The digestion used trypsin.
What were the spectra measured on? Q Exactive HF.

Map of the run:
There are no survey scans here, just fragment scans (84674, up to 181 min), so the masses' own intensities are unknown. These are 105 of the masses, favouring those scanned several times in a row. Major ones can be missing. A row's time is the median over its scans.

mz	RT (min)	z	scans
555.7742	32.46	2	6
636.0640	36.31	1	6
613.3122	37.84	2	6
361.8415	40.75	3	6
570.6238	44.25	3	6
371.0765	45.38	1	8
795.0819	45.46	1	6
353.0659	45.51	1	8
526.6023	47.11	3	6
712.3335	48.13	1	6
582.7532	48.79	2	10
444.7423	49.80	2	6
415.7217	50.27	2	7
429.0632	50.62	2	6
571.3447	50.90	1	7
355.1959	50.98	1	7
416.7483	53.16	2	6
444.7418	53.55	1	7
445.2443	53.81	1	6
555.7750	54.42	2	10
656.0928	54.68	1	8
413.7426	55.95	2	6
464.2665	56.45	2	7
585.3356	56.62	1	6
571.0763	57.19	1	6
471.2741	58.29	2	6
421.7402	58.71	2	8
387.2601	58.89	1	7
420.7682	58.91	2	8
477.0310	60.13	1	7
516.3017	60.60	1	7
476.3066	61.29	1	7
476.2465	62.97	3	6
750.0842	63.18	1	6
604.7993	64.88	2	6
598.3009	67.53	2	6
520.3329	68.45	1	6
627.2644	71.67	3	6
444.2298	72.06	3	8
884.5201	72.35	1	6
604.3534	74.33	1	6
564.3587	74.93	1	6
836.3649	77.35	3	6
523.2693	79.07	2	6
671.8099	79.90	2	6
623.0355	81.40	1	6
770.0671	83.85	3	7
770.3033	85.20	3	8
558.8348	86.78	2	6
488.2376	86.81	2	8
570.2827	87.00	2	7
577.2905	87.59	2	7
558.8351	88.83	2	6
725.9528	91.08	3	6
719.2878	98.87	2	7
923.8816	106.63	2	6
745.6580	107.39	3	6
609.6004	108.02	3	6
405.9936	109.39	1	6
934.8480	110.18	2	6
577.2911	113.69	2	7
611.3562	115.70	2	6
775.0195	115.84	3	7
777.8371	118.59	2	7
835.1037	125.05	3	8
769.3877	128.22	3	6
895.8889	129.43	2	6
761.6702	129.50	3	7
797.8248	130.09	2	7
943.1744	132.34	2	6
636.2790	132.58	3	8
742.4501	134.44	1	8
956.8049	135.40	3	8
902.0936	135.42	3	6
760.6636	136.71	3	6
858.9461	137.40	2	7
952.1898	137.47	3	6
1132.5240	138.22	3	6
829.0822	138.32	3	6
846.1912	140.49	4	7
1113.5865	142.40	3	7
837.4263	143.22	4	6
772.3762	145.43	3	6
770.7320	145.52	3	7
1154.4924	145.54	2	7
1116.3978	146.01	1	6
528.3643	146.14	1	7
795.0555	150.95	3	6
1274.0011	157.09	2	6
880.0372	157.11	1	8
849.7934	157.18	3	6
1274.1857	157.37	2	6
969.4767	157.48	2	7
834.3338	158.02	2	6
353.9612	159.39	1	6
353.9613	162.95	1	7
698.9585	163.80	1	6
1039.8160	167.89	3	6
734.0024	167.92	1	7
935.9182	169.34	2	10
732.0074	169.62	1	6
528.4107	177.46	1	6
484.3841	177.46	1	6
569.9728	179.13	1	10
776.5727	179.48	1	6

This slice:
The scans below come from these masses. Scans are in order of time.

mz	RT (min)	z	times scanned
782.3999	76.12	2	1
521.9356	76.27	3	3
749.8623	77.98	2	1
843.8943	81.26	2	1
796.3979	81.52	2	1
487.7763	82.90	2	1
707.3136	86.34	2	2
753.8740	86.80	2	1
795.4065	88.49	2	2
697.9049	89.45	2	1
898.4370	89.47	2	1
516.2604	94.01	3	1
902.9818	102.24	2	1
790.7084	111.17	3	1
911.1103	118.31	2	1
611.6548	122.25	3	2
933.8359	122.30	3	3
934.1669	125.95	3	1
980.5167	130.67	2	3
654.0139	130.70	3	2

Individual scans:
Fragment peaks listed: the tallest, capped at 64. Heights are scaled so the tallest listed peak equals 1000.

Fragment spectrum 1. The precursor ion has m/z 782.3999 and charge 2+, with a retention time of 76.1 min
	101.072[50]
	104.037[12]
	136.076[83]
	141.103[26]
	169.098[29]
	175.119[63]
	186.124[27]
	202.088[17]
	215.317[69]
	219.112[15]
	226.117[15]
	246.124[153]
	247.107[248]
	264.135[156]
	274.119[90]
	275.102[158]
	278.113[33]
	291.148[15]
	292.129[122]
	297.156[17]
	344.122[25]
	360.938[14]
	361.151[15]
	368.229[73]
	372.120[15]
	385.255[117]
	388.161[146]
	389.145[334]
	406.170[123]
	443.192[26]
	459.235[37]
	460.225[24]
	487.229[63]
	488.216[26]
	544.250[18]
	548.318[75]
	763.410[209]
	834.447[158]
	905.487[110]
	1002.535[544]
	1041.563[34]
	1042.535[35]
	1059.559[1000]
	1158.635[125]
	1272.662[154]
First choice: QYNVGPAASQYPLR, 0.99
Peak assignments:
1059.56,y10
1002.54,y9
389.15,b3-NH3
763.41,y6
275.10,b2-NH3
834.45,y7
264.14,a2
1272.66,y12
388.16,b3-H2O
1158.64,y11
406.17,b3
292.13,b2
385.26,y3
905.49,y8
274.12,b2-H2O
136.08,Y immonium
548.32,y4
368.23,y3-NH3
175.12,y1
487.23,b4-H2O
101.07,a1
1042.54,y10-NH3
278.11,internal YN
169.10,internal PA
141.10,internal PA-CO
488.22,b4-NH3
544.25,b5-H2O
297.16,internal GPAA
226.12,internal GPA

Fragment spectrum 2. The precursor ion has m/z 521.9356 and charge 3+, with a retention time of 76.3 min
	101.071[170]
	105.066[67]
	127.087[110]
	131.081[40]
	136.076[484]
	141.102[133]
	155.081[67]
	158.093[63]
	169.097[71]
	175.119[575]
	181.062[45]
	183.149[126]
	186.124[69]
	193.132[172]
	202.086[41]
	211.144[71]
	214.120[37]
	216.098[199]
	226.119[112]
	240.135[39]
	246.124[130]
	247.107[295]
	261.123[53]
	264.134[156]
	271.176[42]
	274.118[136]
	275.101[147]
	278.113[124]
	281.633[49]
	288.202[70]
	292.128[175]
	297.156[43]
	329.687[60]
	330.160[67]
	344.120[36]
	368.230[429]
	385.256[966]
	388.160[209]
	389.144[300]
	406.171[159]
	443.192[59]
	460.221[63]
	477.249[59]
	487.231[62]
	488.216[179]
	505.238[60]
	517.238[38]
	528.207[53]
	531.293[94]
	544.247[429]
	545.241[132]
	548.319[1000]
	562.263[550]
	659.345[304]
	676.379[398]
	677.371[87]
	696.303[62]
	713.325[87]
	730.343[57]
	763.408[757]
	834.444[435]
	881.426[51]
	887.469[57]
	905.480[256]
The same neutral mass as scan 1, in a different charge state and at about the same time. The peaks in common include scan 1's b2, b3, y1, y3, y4, y6, y7 and y8.
First choice: QYNVGPAASQYPLR, 0.99
Peak assignments:
548.32,y4
385.26,y3
763.41,y6
175.12,y1
562.26,b5
136.08,Y immonium
834.44,y7
544.25,b5-H2O
368.23,y3-NH3
676.38,y5
659.35,y5-NH3
389.14,b3-NH3
905.48,y8
388.16,b3-H2O
216.10,internal SQ
488.22,b4-NH3
292.13,b2
193.13,y3 2+
101.07,a1
406.17,b3
264.13,a2
275.10,b2-NH3
274.12,b2-H2O
141.10,internal PA-CO
545.24,b5-NH3
183.15,internal PL-CO
278.11,internal YN
226.12,internal GPA
127.09,internal GP-CO
531.29,y4-NH3
713.33,b7-NH3
169.10,internal PA
211.14,internal PL
288.20,y2
186.12,internal NV-CO
155.08,internal GP
158.09,y1-NH3
487.23,b4-H2O
505.24,b4
730.34,b7
887.47,y8-H2O
261.12,internal YP
297.16,internal GPAA
271.18,y2-NH3
240.14,internal PAA
214.12,internal NV

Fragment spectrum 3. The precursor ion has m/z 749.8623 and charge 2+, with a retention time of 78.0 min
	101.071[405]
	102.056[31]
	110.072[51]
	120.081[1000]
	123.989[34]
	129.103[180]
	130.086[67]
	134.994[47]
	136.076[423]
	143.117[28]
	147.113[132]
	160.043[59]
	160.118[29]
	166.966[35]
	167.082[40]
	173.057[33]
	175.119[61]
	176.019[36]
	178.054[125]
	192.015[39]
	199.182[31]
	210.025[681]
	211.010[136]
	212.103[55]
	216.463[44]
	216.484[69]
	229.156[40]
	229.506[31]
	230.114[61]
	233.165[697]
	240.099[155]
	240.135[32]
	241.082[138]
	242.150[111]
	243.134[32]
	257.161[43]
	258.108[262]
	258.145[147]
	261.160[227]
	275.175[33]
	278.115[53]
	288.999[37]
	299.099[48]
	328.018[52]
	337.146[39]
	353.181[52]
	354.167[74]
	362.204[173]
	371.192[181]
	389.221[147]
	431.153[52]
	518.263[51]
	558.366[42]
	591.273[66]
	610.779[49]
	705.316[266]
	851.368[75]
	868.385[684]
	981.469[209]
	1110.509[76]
First choice: FLQEIYNS[Formyl]NSQK, 0.85
Peak assignments:
120.08,F immonium
233.17,a2
868.39,y7
136.08,Y immonium
101.07,Q immonium
705.32,y6
258.11,internal QE
261.16,b2
981.47,y8
371.19,internal LQE
129.10,y1-H2O
362.20,y3
240.10,internal QE-H2O
258.15,y2-NH3
389.22,b3
147.11,y1
242.15,internal LQ
1110.51,y9
851.37,y7-NH3
130.09,y1-NH3
591.27,y5
230.11,internal QE-CO
278.12,internal YN
353.18,internal LQE-H2O
431.15,internal NS[Formyl]NS
518.26,b4
610.78,y10-H2O 2+
257.16,y2-H2O
275.18,y2
243.13,internal EI
102.06,E immonium

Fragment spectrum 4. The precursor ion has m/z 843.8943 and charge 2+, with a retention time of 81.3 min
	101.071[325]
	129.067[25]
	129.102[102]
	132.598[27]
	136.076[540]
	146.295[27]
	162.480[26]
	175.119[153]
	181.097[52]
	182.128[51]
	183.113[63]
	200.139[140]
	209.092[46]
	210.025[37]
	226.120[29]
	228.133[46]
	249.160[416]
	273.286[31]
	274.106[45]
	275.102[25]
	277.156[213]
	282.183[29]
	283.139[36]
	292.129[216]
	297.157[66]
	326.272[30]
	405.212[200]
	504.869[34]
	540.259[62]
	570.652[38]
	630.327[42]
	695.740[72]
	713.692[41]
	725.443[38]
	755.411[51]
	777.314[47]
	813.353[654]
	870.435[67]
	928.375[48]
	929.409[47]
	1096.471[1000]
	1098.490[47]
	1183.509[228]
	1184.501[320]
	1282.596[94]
First choice: LYQVSPADSGEYVCR, 0.90
Peak assignments:
1096.47,y10
813.35,y7
136.08,Y immonium
249.16,a2
101.07,Q immonium
1183.51,y11
292.13,internal YQ
277.16,b2
405.21,b3
175.12,y1
200.14,internal QV-CO
540.26,y4
928.38,y8
228.13,internal QV

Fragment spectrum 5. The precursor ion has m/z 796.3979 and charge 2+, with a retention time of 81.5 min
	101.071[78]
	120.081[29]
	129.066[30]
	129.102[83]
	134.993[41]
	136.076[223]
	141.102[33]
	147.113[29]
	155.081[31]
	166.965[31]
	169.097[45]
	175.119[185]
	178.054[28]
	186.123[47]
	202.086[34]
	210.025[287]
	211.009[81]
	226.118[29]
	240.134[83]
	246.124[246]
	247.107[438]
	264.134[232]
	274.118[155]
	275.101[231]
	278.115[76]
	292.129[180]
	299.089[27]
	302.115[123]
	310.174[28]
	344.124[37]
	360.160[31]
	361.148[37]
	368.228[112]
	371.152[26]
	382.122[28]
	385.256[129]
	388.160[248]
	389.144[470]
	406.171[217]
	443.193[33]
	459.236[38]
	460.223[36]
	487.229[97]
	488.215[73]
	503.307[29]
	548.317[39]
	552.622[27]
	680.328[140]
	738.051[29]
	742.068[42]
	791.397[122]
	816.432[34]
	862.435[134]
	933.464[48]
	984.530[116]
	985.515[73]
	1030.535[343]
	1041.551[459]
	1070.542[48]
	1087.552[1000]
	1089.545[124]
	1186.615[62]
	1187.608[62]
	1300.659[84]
Against scan 1, the neutral mass is about 28.00 Da heavier. Shared peaks include that scan's b2, b3, y1, y3 and y4. Moved by the same mass: that scan's y6 to 791.40, y7 to 862.44, y8 to 933.46, y9 to 1030.54, y10 to 1087.55.
First choice: QYNVGPAAS[Formyl]QYPLR, 0.90
Peak assignments:
1087.55,y10
389.14,b3-NH3
1030.54,y9
388.16,b3-H2O
264.13,a2
275.10,b2-NH3
136.08,Y immonium
406.17,b3
175.12,y1
292.13,b2
274.12,b2-H2O
862.44,y7
385.26,y3
791.40,y6
368.23,y3-NH3
487.23,b4-H2O
1300.66,y12
240.13,internal PAA
101.07,a1
278.12,internal YN
488.22,b4-NH3
1186.62,y11
933.46,y8
1070.54,y10-NH3
169.10,internal PA
548.32,y4
141.10,internal PA-CO
155.08,internal GP
226.12,internal GPA

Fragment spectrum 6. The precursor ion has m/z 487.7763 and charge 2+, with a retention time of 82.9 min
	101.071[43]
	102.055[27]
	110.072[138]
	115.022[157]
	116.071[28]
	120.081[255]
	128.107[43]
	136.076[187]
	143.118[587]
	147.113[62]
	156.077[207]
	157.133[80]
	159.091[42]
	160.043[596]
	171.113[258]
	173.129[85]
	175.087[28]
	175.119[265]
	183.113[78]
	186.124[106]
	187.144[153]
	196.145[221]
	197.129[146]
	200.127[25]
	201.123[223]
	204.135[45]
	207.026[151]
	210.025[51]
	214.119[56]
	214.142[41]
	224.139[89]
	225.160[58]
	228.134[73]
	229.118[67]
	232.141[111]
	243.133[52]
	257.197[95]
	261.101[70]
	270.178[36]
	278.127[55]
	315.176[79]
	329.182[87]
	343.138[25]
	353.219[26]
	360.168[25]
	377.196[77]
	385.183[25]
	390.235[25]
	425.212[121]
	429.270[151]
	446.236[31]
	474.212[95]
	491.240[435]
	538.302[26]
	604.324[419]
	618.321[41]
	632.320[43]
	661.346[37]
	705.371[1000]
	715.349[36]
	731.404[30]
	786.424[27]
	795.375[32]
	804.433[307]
First choice: GLVTINVCR, 0.90
Peak assignments:
705.37,y6
143.12,a2
491.24,y4
604.32,y5
804.43,y7
175.12,y1
171.11,b2
201.12,internal VT
186.12,internal NV-CO
474.21,y4-NH3
329.18,internal TIN
173.13,internal VT-CO
183.11,internal VT-H2O
377.20,y3
228.13,internal IN
261.10,y2-NH3
214.12,internal NV
278.13,y2
270.18,b3
786.42,y7-H2O
353.22,b4-H2O
360.17,y3-NH3

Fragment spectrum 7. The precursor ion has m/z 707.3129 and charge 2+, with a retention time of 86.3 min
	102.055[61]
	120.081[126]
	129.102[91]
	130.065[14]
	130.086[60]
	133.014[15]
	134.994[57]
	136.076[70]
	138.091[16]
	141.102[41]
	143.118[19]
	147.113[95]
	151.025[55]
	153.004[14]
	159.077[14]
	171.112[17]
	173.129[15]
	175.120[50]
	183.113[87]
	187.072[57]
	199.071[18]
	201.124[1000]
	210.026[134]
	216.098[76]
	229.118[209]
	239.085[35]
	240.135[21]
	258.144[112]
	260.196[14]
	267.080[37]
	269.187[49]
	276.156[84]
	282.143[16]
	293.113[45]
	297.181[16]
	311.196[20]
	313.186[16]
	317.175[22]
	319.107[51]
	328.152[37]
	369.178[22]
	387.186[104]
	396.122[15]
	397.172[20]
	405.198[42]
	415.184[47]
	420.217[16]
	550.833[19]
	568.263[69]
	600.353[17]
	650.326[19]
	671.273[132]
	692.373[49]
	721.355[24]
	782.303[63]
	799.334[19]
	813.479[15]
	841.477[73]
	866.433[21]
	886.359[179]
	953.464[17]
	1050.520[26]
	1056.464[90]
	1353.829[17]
First choice: DLEGLSQCYEEK, 0.90
Peak assignments:
201.12,a2
229.12,b2
886.36,y7
671.27,y5
258.14,y2-H2O
387.19,y3-H2O
147.11,y1
129.10,y1-H2O
1056.46,y9
276.16,y2
216.10,internal SQ
136.08,Y immonium
568.26,y4
782.30,y6-NH3
102.06,E immonium
130.09,y1-NH3
187.07,internal EG
319.11,internal SQC
415.18,b4
293.11,internal YE
405.20,y3
267.08,internal CY
239.09,internal CY-CO
397.17,b4-H2O
799.33,y6
143.12,internal GL-CO
171.11,internal GL
396.12,internal CYE
159.08,internal EG-CO

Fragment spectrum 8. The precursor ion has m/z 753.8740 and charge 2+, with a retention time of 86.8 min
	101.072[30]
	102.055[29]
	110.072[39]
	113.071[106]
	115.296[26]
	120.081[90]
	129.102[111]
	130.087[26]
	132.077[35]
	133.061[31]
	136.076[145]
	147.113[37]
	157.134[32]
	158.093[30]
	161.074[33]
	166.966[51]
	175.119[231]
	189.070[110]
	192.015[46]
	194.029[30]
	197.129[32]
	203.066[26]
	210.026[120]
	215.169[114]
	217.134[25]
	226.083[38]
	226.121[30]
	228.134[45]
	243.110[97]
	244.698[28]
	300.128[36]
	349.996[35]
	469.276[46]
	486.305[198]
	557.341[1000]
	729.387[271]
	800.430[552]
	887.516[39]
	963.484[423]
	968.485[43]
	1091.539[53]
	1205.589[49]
First choice: GMINQYAGDAPTLR, 0.99
Peak assignments:
557.34,y5
800.43,y8
963.48,y9
729.39,y7
175.12,y1
486.31,y4
136.08,Y immonium
189.07,b2
243.11,internal NQ
1091.54,y10
1205.59,y11
469.28,y4-NH3
228.13,internal IN
161.07,a2
158.09,y1-NH3
101.07,Q immonium

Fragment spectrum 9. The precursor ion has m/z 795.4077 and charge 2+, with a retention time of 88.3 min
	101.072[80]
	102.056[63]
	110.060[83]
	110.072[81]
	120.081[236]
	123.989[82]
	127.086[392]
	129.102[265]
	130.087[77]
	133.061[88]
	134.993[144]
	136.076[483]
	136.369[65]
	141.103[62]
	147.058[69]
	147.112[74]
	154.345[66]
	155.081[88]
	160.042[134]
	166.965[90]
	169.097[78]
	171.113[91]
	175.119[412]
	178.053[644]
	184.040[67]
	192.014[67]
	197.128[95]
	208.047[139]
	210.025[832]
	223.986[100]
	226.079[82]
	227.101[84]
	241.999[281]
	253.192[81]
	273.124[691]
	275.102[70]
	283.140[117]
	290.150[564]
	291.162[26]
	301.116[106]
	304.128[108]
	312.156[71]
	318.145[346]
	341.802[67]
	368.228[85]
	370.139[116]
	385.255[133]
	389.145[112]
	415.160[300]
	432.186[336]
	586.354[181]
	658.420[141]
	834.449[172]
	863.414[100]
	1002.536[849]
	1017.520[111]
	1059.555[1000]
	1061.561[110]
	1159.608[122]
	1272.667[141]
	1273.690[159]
Compared with scan 1, the neutral mass is about 26.02 Da heavier. The peaks in common include scan 1's y1, y3, y7, y9, y10 and y12. Moved by the same mass: that scan's b2 to 318.15, b3 to 432.19.
First choice: [Delta:H(2)C(2)]-QYNVGPAASQYPLR, 0.85
Peak assignments:
1059.56,y10
1002.54,y9
290.15,a2
136.08,Y immonium
175.12,y1
127.09,a1
318.15,b2
432.19,b3
415.16,b3-NH3
834.45,y7
1272.67,y12
385.26,y3
301.12,b2-NH3
155.08,b1
368.23,y3-NH3
101.07,Q immonium
169.10,internal PA
141.10,internal PA-CO

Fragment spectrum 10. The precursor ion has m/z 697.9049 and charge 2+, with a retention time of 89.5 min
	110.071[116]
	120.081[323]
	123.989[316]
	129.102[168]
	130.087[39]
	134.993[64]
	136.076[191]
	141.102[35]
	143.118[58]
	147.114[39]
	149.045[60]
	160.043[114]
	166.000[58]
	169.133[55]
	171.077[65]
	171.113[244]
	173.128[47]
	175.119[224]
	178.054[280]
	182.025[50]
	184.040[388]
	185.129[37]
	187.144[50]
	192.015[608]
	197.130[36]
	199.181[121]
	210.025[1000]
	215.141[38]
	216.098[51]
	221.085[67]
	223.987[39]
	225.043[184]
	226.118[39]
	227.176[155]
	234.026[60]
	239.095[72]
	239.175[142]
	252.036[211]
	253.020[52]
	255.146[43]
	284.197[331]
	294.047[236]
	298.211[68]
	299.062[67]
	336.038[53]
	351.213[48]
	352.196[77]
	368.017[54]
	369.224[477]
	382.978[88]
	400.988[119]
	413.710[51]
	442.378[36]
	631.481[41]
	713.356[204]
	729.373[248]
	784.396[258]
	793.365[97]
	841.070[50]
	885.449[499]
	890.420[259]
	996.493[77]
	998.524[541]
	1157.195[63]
First choice: VALLLTASQEPPR, 0.99
Peak assignments:
998.52,y9
885.45,y8
369.22,y3
284.20,b3
784.40,y7
171.11,b2
175.12,y1
713.36,y6
352.20,y3-NH3
298.21,internal ALL
143.12,a2
351.21,y3-H2O
255.15,y2-NH3

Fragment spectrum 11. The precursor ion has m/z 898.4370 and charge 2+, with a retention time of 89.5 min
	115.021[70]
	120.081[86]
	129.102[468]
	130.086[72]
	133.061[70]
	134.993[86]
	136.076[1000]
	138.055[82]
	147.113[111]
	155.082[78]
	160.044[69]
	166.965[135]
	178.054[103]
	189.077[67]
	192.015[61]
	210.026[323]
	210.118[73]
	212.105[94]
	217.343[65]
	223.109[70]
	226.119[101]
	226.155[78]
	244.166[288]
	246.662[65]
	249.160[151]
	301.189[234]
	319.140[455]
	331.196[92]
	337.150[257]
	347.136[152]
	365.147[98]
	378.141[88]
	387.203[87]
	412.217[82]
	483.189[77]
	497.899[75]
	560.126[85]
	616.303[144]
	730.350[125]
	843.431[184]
First choice: GGSYICTGTLLNNGNSPK, 0.90
Peak assignments:
136.08,Y immonium
129.10,y1-H2O
244.17,y2
337.15,a4
843.43,y8
347.14,b4-H2O
616.30,y6
730.35,y7
147.11,y1
365.15,b4
331.20,y3
226.16,y2-H2O
130.09,y1-NH3

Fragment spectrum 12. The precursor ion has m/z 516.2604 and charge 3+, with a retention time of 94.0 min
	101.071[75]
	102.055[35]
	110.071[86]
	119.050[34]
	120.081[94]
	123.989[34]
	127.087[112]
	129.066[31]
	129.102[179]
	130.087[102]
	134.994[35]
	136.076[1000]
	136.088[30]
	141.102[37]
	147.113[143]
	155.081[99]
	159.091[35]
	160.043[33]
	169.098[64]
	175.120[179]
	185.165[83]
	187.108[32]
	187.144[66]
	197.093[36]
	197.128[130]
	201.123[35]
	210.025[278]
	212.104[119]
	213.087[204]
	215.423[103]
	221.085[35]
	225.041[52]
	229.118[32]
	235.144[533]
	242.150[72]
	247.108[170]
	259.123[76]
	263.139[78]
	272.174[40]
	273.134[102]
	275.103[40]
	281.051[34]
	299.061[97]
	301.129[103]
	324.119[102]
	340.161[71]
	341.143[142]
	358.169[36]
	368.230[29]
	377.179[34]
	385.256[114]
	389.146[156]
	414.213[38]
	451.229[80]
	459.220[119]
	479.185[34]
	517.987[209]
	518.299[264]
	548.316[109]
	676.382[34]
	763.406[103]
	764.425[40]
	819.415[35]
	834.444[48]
Against scan 2, the neutral mass is about 17.03 Da lighter. Shared peaks include scan 2's y1, y3, y4, y5, y6 and y7. Shifted by that mass: scan 2's b2 to 275.10, b3 to 389.15.
First choice: [Gln->pyro-Glu]-QYNVGPAASQYPLR, 0.99
Peak assignments:
136.08,Y immonium
175.12,y1
247.11,a2
389.15,b3
385.26,y3
548.32,y4
763.41,y6
101.07,Q immonium
834.44,y7
275.10,b2
358.17,internal AASQ
676.38,y5
377.18,internal YNV
368.23,y3-NH3

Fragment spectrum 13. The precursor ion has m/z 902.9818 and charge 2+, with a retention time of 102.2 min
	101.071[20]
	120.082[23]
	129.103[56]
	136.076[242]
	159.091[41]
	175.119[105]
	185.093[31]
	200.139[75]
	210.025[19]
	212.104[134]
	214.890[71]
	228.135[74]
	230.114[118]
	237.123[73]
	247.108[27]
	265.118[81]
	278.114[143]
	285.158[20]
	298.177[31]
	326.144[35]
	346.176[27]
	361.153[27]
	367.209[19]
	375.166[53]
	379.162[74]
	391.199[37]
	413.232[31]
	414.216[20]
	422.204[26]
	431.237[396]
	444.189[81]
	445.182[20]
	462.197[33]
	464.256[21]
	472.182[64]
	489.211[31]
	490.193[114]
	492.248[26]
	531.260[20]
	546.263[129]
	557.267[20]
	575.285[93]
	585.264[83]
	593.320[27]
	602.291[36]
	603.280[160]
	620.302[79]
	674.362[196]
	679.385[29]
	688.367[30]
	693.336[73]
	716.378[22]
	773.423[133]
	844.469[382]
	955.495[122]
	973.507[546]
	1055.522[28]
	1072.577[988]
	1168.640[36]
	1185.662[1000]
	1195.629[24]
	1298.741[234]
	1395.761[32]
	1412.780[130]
First choice: GATYNIIVEAVKDQQR, 0.99
Peak assignments:
1185.66,y10
1072.58,y9
973.51,y8
431.24,y3
844.47,y7
136.08,Y immonium
1298.74,y11
674.36,y5
603.28,b6-NH3
278.11,internal YN
212.10,b3-H2O
773.42,y6
1412.78,y12
546.26,y4
955.50,y8-H2O
230.11,b3
490.19,b5-NH3
175.12,y1
265.12,internal TY
620.30,b6
200.14,internal NI-CO
379.16,internal TYN
228.14,internal NI
237.12,internal TY-CO
375.17,b4-H2O
391.20,internal YNI
1168.64,y10-NH3
602.29,b6-H2O
1395.76,y12-NH3
489.21,b5-H2O
247.11,internal TY-H2O
361.15,internal TYN-H2O
492.25,internal TYNI
414.22,y3-NH3
101.07,a2

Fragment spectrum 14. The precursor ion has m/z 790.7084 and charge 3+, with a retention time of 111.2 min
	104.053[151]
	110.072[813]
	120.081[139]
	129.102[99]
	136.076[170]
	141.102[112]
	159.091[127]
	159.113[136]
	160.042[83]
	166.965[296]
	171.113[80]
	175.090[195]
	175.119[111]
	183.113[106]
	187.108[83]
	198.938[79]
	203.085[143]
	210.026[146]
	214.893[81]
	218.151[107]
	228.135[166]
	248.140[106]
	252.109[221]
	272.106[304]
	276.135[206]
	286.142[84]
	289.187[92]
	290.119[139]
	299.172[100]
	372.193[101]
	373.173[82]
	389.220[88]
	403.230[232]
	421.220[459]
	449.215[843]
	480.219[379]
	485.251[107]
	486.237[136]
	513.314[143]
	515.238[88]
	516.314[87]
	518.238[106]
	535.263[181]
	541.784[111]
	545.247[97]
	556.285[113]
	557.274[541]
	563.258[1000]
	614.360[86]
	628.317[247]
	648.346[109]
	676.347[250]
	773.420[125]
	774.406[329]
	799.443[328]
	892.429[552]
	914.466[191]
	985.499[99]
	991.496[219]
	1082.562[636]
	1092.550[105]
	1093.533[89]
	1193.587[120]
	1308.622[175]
First choice: MASVGLSDVAMDTTVTYATSHGR, 0.90
Peak assignments:
110.07,H immonium
892.43,y8
272.11,b3-H2O
628.32,y6
991.50,y9
175.09,a2
1308.62,y12
136.08,Y immonium
104.05,M immonium
203.09,b2
290.12,b3
1193.59,y11
175.12,y1
1092.55,y10
286.14,internal DVA
373.17,internal GLSD

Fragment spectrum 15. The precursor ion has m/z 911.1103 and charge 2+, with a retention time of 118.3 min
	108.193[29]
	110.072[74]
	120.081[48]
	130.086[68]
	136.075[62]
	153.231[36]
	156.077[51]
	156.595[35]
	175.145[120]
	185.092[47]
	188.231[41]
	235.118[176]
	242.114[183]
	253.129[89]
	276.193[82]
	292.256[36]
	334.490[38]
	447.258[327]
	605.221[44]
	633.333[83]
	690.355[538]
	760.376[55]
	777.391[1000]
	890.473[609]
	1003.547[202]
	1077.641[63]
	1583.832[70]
First choice: none found

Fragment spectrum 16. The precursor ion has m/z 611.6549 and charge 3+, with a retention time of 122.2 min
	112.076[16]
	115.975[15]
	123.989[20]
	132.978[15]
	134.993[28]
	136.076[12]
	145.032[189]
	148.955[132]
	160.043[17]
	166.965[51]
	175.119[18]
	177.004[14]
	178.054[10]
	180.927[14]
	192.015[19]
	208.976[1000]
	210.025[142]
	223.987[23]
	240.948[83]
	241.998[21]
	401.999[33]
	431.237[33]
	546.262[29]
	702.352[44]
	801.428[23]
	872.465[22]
First choice: GATYNIIVEAVK[Formyl]DQQR, 0.40
Peak assignments:
702.35,y5
431.24,y3
546.26,y4
801.43,y6
872.47,y7
175.12,y1
136.08,Y immonium

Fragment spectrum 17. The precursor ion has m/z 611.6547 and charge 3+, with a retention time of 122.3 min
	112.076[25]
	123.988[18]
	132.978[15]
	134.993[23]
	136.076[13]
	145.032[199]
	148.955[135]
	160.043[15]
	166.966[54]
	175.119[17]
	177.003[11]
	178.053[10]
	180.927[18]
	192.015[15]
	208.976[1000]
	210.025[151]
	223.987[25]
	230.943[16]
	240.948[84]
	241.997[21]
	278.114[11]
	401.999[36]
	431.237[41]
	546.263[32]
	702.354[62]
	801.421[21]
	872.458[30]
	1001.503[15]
First choice: GATYNIIVEAVK[Formyl]DQQR, 0.40
Peak assignments:
702.35,y5
431.24,y3
546.26,y4
872.46,y7
801.42,y6
175.12,y1
1001.50,y8
136.08,Y immonium

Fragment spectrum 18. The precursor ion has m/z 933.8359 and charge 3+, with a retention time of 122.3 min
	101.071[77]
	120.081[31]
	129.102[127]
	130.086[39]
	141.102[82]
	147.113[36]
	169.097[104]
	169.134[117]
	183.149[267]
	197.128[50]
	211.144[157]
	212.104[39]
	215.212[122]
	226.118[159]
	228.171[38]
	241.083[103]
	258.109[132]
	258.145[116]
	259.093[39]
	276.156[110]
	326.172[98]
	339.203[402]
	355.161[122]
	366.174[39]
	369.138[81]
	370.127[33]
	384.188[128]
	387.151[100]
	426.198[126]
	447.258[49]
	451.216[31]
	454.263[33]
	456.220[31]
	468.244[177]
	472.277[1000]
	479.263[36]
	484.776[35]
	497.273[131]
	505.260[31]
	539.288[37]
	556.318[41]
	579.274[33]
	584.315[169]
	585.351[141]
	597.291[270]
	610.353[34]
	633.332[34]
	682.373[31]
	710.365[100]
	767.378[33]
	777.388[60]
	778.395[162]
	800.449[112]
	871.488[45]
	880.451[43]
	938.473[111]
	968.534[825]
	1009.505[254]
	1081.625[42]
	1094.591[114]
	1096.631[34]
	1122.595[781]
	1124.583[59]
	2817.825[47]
First choice: KGGPPFPQEAIPLQEELPASQLPVEK, 0.90
Peak assignments:
472.28,y4
968.53,y9
1122.60,b11
339.20,internal PLQ
597.29,internal PLQEE
183.15,internal IP-CO
1009.51,b10
468.24,internal PLQE
584.32,b6
226.12,b3-NH3
211.14,internal IP
585.35,y5
258.11,internal QE
497.27,internal PASQL
384.19,internal PASQ
129.10,y1-H2O
426.20,internal PQEA
355.16,internal PQE
169.13,internal PV-CO
258.15,y2-H2O
800.45,y7
938.47,b9
276.16,y2
169.10,b2-NH3
241.08,internal EE-H2O
387.15,internal QEE
326.17,internal PVE
369.14,internal QEE-H2O
101.07,Q immonium
197.13,internal PV
871.49,y8
1081.63,y10
212.10,internal GGP
130.09,y1-NH3
259.09,internal EE
147.11,y1
484.78,y9 2+
454.26,y4-H2O
120.08,F immonium
505.26,b10 2+

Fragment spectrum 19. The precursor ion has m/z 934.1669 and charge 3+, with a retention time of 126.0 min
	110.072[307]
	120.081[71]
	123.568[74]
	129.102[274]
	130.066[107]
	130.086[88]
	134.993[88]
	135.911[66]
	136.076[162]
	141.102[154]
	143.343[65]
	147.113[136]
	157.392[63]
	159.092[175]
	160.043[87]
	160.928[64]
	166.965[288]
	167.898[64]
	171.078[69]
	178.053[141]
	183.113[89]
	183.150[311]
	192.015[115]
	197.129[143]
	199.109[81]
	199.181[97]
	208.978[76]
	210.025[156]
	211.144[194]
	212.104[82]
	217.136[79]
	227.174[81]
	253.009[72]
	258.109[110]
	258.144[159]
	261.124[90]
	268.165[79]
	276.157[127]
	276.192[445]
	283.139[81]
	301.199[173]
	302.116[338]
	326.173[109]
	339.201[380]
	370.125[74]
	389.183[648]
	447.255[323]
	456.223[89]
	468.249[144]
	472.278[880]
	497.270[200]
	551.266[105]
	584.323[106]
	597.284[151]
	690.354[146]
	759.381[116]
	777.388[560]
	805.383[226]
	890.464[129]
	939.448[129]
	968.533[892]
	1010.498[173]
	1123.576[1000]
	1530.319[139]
Compared with scan 18, this peptide measures about 0.99 Da heavier. The peaks in common include that scan's b6, y1, y2, y4 and y9. Shifted by that mass: that scan's b9 to 939.45, b10 to 1010.50, b11 to 1123.58.
First choice: KGGPPFPQ[Deamidated]EAIPLQEELPASQLPVEK, 0.85
Peak assignments:
1123.58,b11
968.53,y9
472.28,y4
339.20,internal PLQ
129.10,y1-H2O
497.27,internal PASQL
1010.50,b10
258.14,y2-H2O
468.25,internal PLQE
147.11,y1
939.45,b9
276.16,y2
326.17,internal PVE
130.07,y2-NH3 2+
584.32,b6
130.09,y1-NH3
212.10,internal GGP
120.08,F immonium

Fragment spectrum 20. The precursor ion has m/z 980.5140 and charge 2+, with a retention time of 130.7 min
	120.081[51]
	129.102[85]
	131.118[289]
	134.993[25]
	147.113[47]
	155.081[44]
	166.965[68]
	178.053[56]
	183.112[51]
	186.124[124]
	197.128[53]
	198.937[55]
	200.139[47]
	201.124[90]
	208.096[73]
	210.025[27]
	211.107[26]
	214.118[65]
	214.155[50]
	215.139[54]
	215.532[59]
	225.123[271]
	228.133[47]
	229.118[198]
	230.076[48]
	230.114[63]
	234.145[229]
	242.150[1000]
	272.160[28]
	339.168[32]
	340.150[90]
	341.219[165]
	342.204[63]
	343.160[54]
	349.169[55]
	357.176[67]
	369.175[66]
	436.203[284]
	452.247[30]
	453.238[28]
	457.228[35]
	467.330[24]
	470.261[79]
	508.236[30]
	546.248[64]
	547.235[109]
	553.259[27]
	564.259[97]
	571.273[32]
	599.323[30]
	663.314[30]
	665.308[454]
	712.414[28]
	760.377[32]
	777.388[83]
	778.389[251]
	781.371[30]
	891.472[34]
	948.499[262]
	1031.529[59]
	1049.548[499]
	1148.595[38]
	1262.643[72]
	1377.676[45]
First choice: LQVELDNVTGLLTQSDSK, 0.99
Peak assignments:
242.15,b2
1049.55,y10
665.31,y6
436.20,y4
225.12,b2-NH3
948.50,y9
778.39,y7
234.15,y2
229.12,internal VE
341.22,b3
186.12,internal NV-CO
547.24,y5-NH3
564.26,y5
201.12,internal VT
129.10,y1-H2O
470.26,b4
1262.64,y12
357.18,internal QVE
214.12,internal NV
546.25,y5-H2O
230.11,internal TQ
342.20,internal VEL
1031.53,y10-H2O
349.17,y3
215.14,internal LT
343.16,internal LDN
197.13,internal LT-H2O
183.11,internal VT-H2O
214.16,a2
230.08,internal DN
200.14,internal QV-CO
228.13,internal QV
147.11,y1
1377.68,y13
1148.60,y11
457.23,internal VELD
891.47,y8
760.38,y7-H2O
339.17,internal QVE-H2O
452.25,b4-H2O
453.24,b4-NH3
272.16,internal TGL
211.11,internal VE-H2O

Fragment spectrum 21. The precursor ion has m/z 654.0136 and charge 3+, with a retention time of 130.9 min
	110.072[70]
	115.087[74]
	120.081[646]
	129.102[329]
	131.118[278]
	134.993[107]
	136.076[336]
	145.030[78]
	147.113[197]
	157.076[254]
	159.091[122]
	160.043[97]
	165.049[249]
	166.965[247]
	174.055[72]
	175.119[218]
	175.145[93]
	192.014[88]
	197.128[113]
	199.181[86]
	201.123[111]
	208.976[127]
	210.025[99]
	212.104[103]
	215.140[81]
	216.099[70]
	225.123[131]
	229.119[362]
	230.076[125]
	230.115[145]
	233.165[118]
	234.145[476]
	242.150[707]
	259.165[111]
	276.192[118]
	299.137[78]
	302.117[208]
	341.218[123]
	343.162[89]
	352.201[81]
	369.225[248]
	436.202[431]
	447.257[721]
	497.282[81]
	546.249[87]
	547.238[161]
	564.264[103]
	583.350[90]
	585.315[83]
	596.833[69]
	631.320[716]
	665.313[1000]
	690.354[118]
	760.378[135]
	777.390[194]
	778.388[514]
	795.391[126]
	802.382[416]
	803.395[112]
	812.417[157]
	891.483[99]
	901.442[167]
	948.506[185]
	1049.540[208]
Same neutral mass as scan 20, in a different charge state and at about the same time. The peaks in common include scan 20's y2, y4, y5, y6, y7, y8, y9 and y10.
First choice: LQVELDNVTGLLTQSDSK, 0.99
Peak assignments:
665.31,y6
242.15,b2
778.39,y7
234.15,y2
436.20,y4
129.10,y1-H2O
1049.54,y10
147.11,y1
948.51,y9
547.24,y5-NH3
812.42,b7
760.38,y7-H2O
225.12,b2-NH3
795.39,b7-NH3
341.22,b3
564.26,y5
891.48,y8
583.35,b5
343.16,internal LDN
546.25,y5-H2O

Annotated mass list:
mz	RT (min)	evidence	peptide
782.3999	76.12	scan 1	QYNVGPAASQYPLR
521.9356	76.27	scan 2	QYNVGPAASQYPLR
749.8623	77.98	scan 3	FLQEIYNS[Formyl]NSQK
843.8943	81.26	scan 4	LYQVSPADSGEYVCR
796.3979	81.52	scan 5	QYNVGPAAS[Formyl]QYPLR
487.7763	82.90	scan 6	GLVTINVCR
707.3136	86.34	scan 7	DLEGLSQCYEEK
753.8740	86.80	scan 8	GMINQYAGDAPTLR
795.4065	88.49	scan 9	[Delta:H(2)C(2)]-QYNVGPAASQYPLR
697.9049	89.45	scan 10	VALLLTASQEPPR
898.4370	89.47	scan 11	GGSYICTGTLLNNGNSPK
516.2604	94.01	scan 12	[Gln->pyro-Glu]-QYNVGPAASQYPLR
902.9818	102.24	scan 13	GATYNIIVEAVKDQQR
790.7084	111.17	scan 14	MASVGLSDVAMDTTVTYATSHGR
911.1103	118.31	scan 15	not assigned
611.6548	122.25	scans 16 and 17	GATYNIIVEAVK[Formyl]DQQR (only a guess)
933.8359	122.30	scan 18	KGGPPFPQEAIPLQEELPASQLPVEK
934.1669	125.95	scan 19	KGGPPFPQ[Deamidated]EAIPLQEELPASQLPVEK
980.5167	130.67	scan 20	LQVELDNVTGLLTQSDSK
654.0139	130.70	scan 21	LQVELDNVTGLLTQSDSK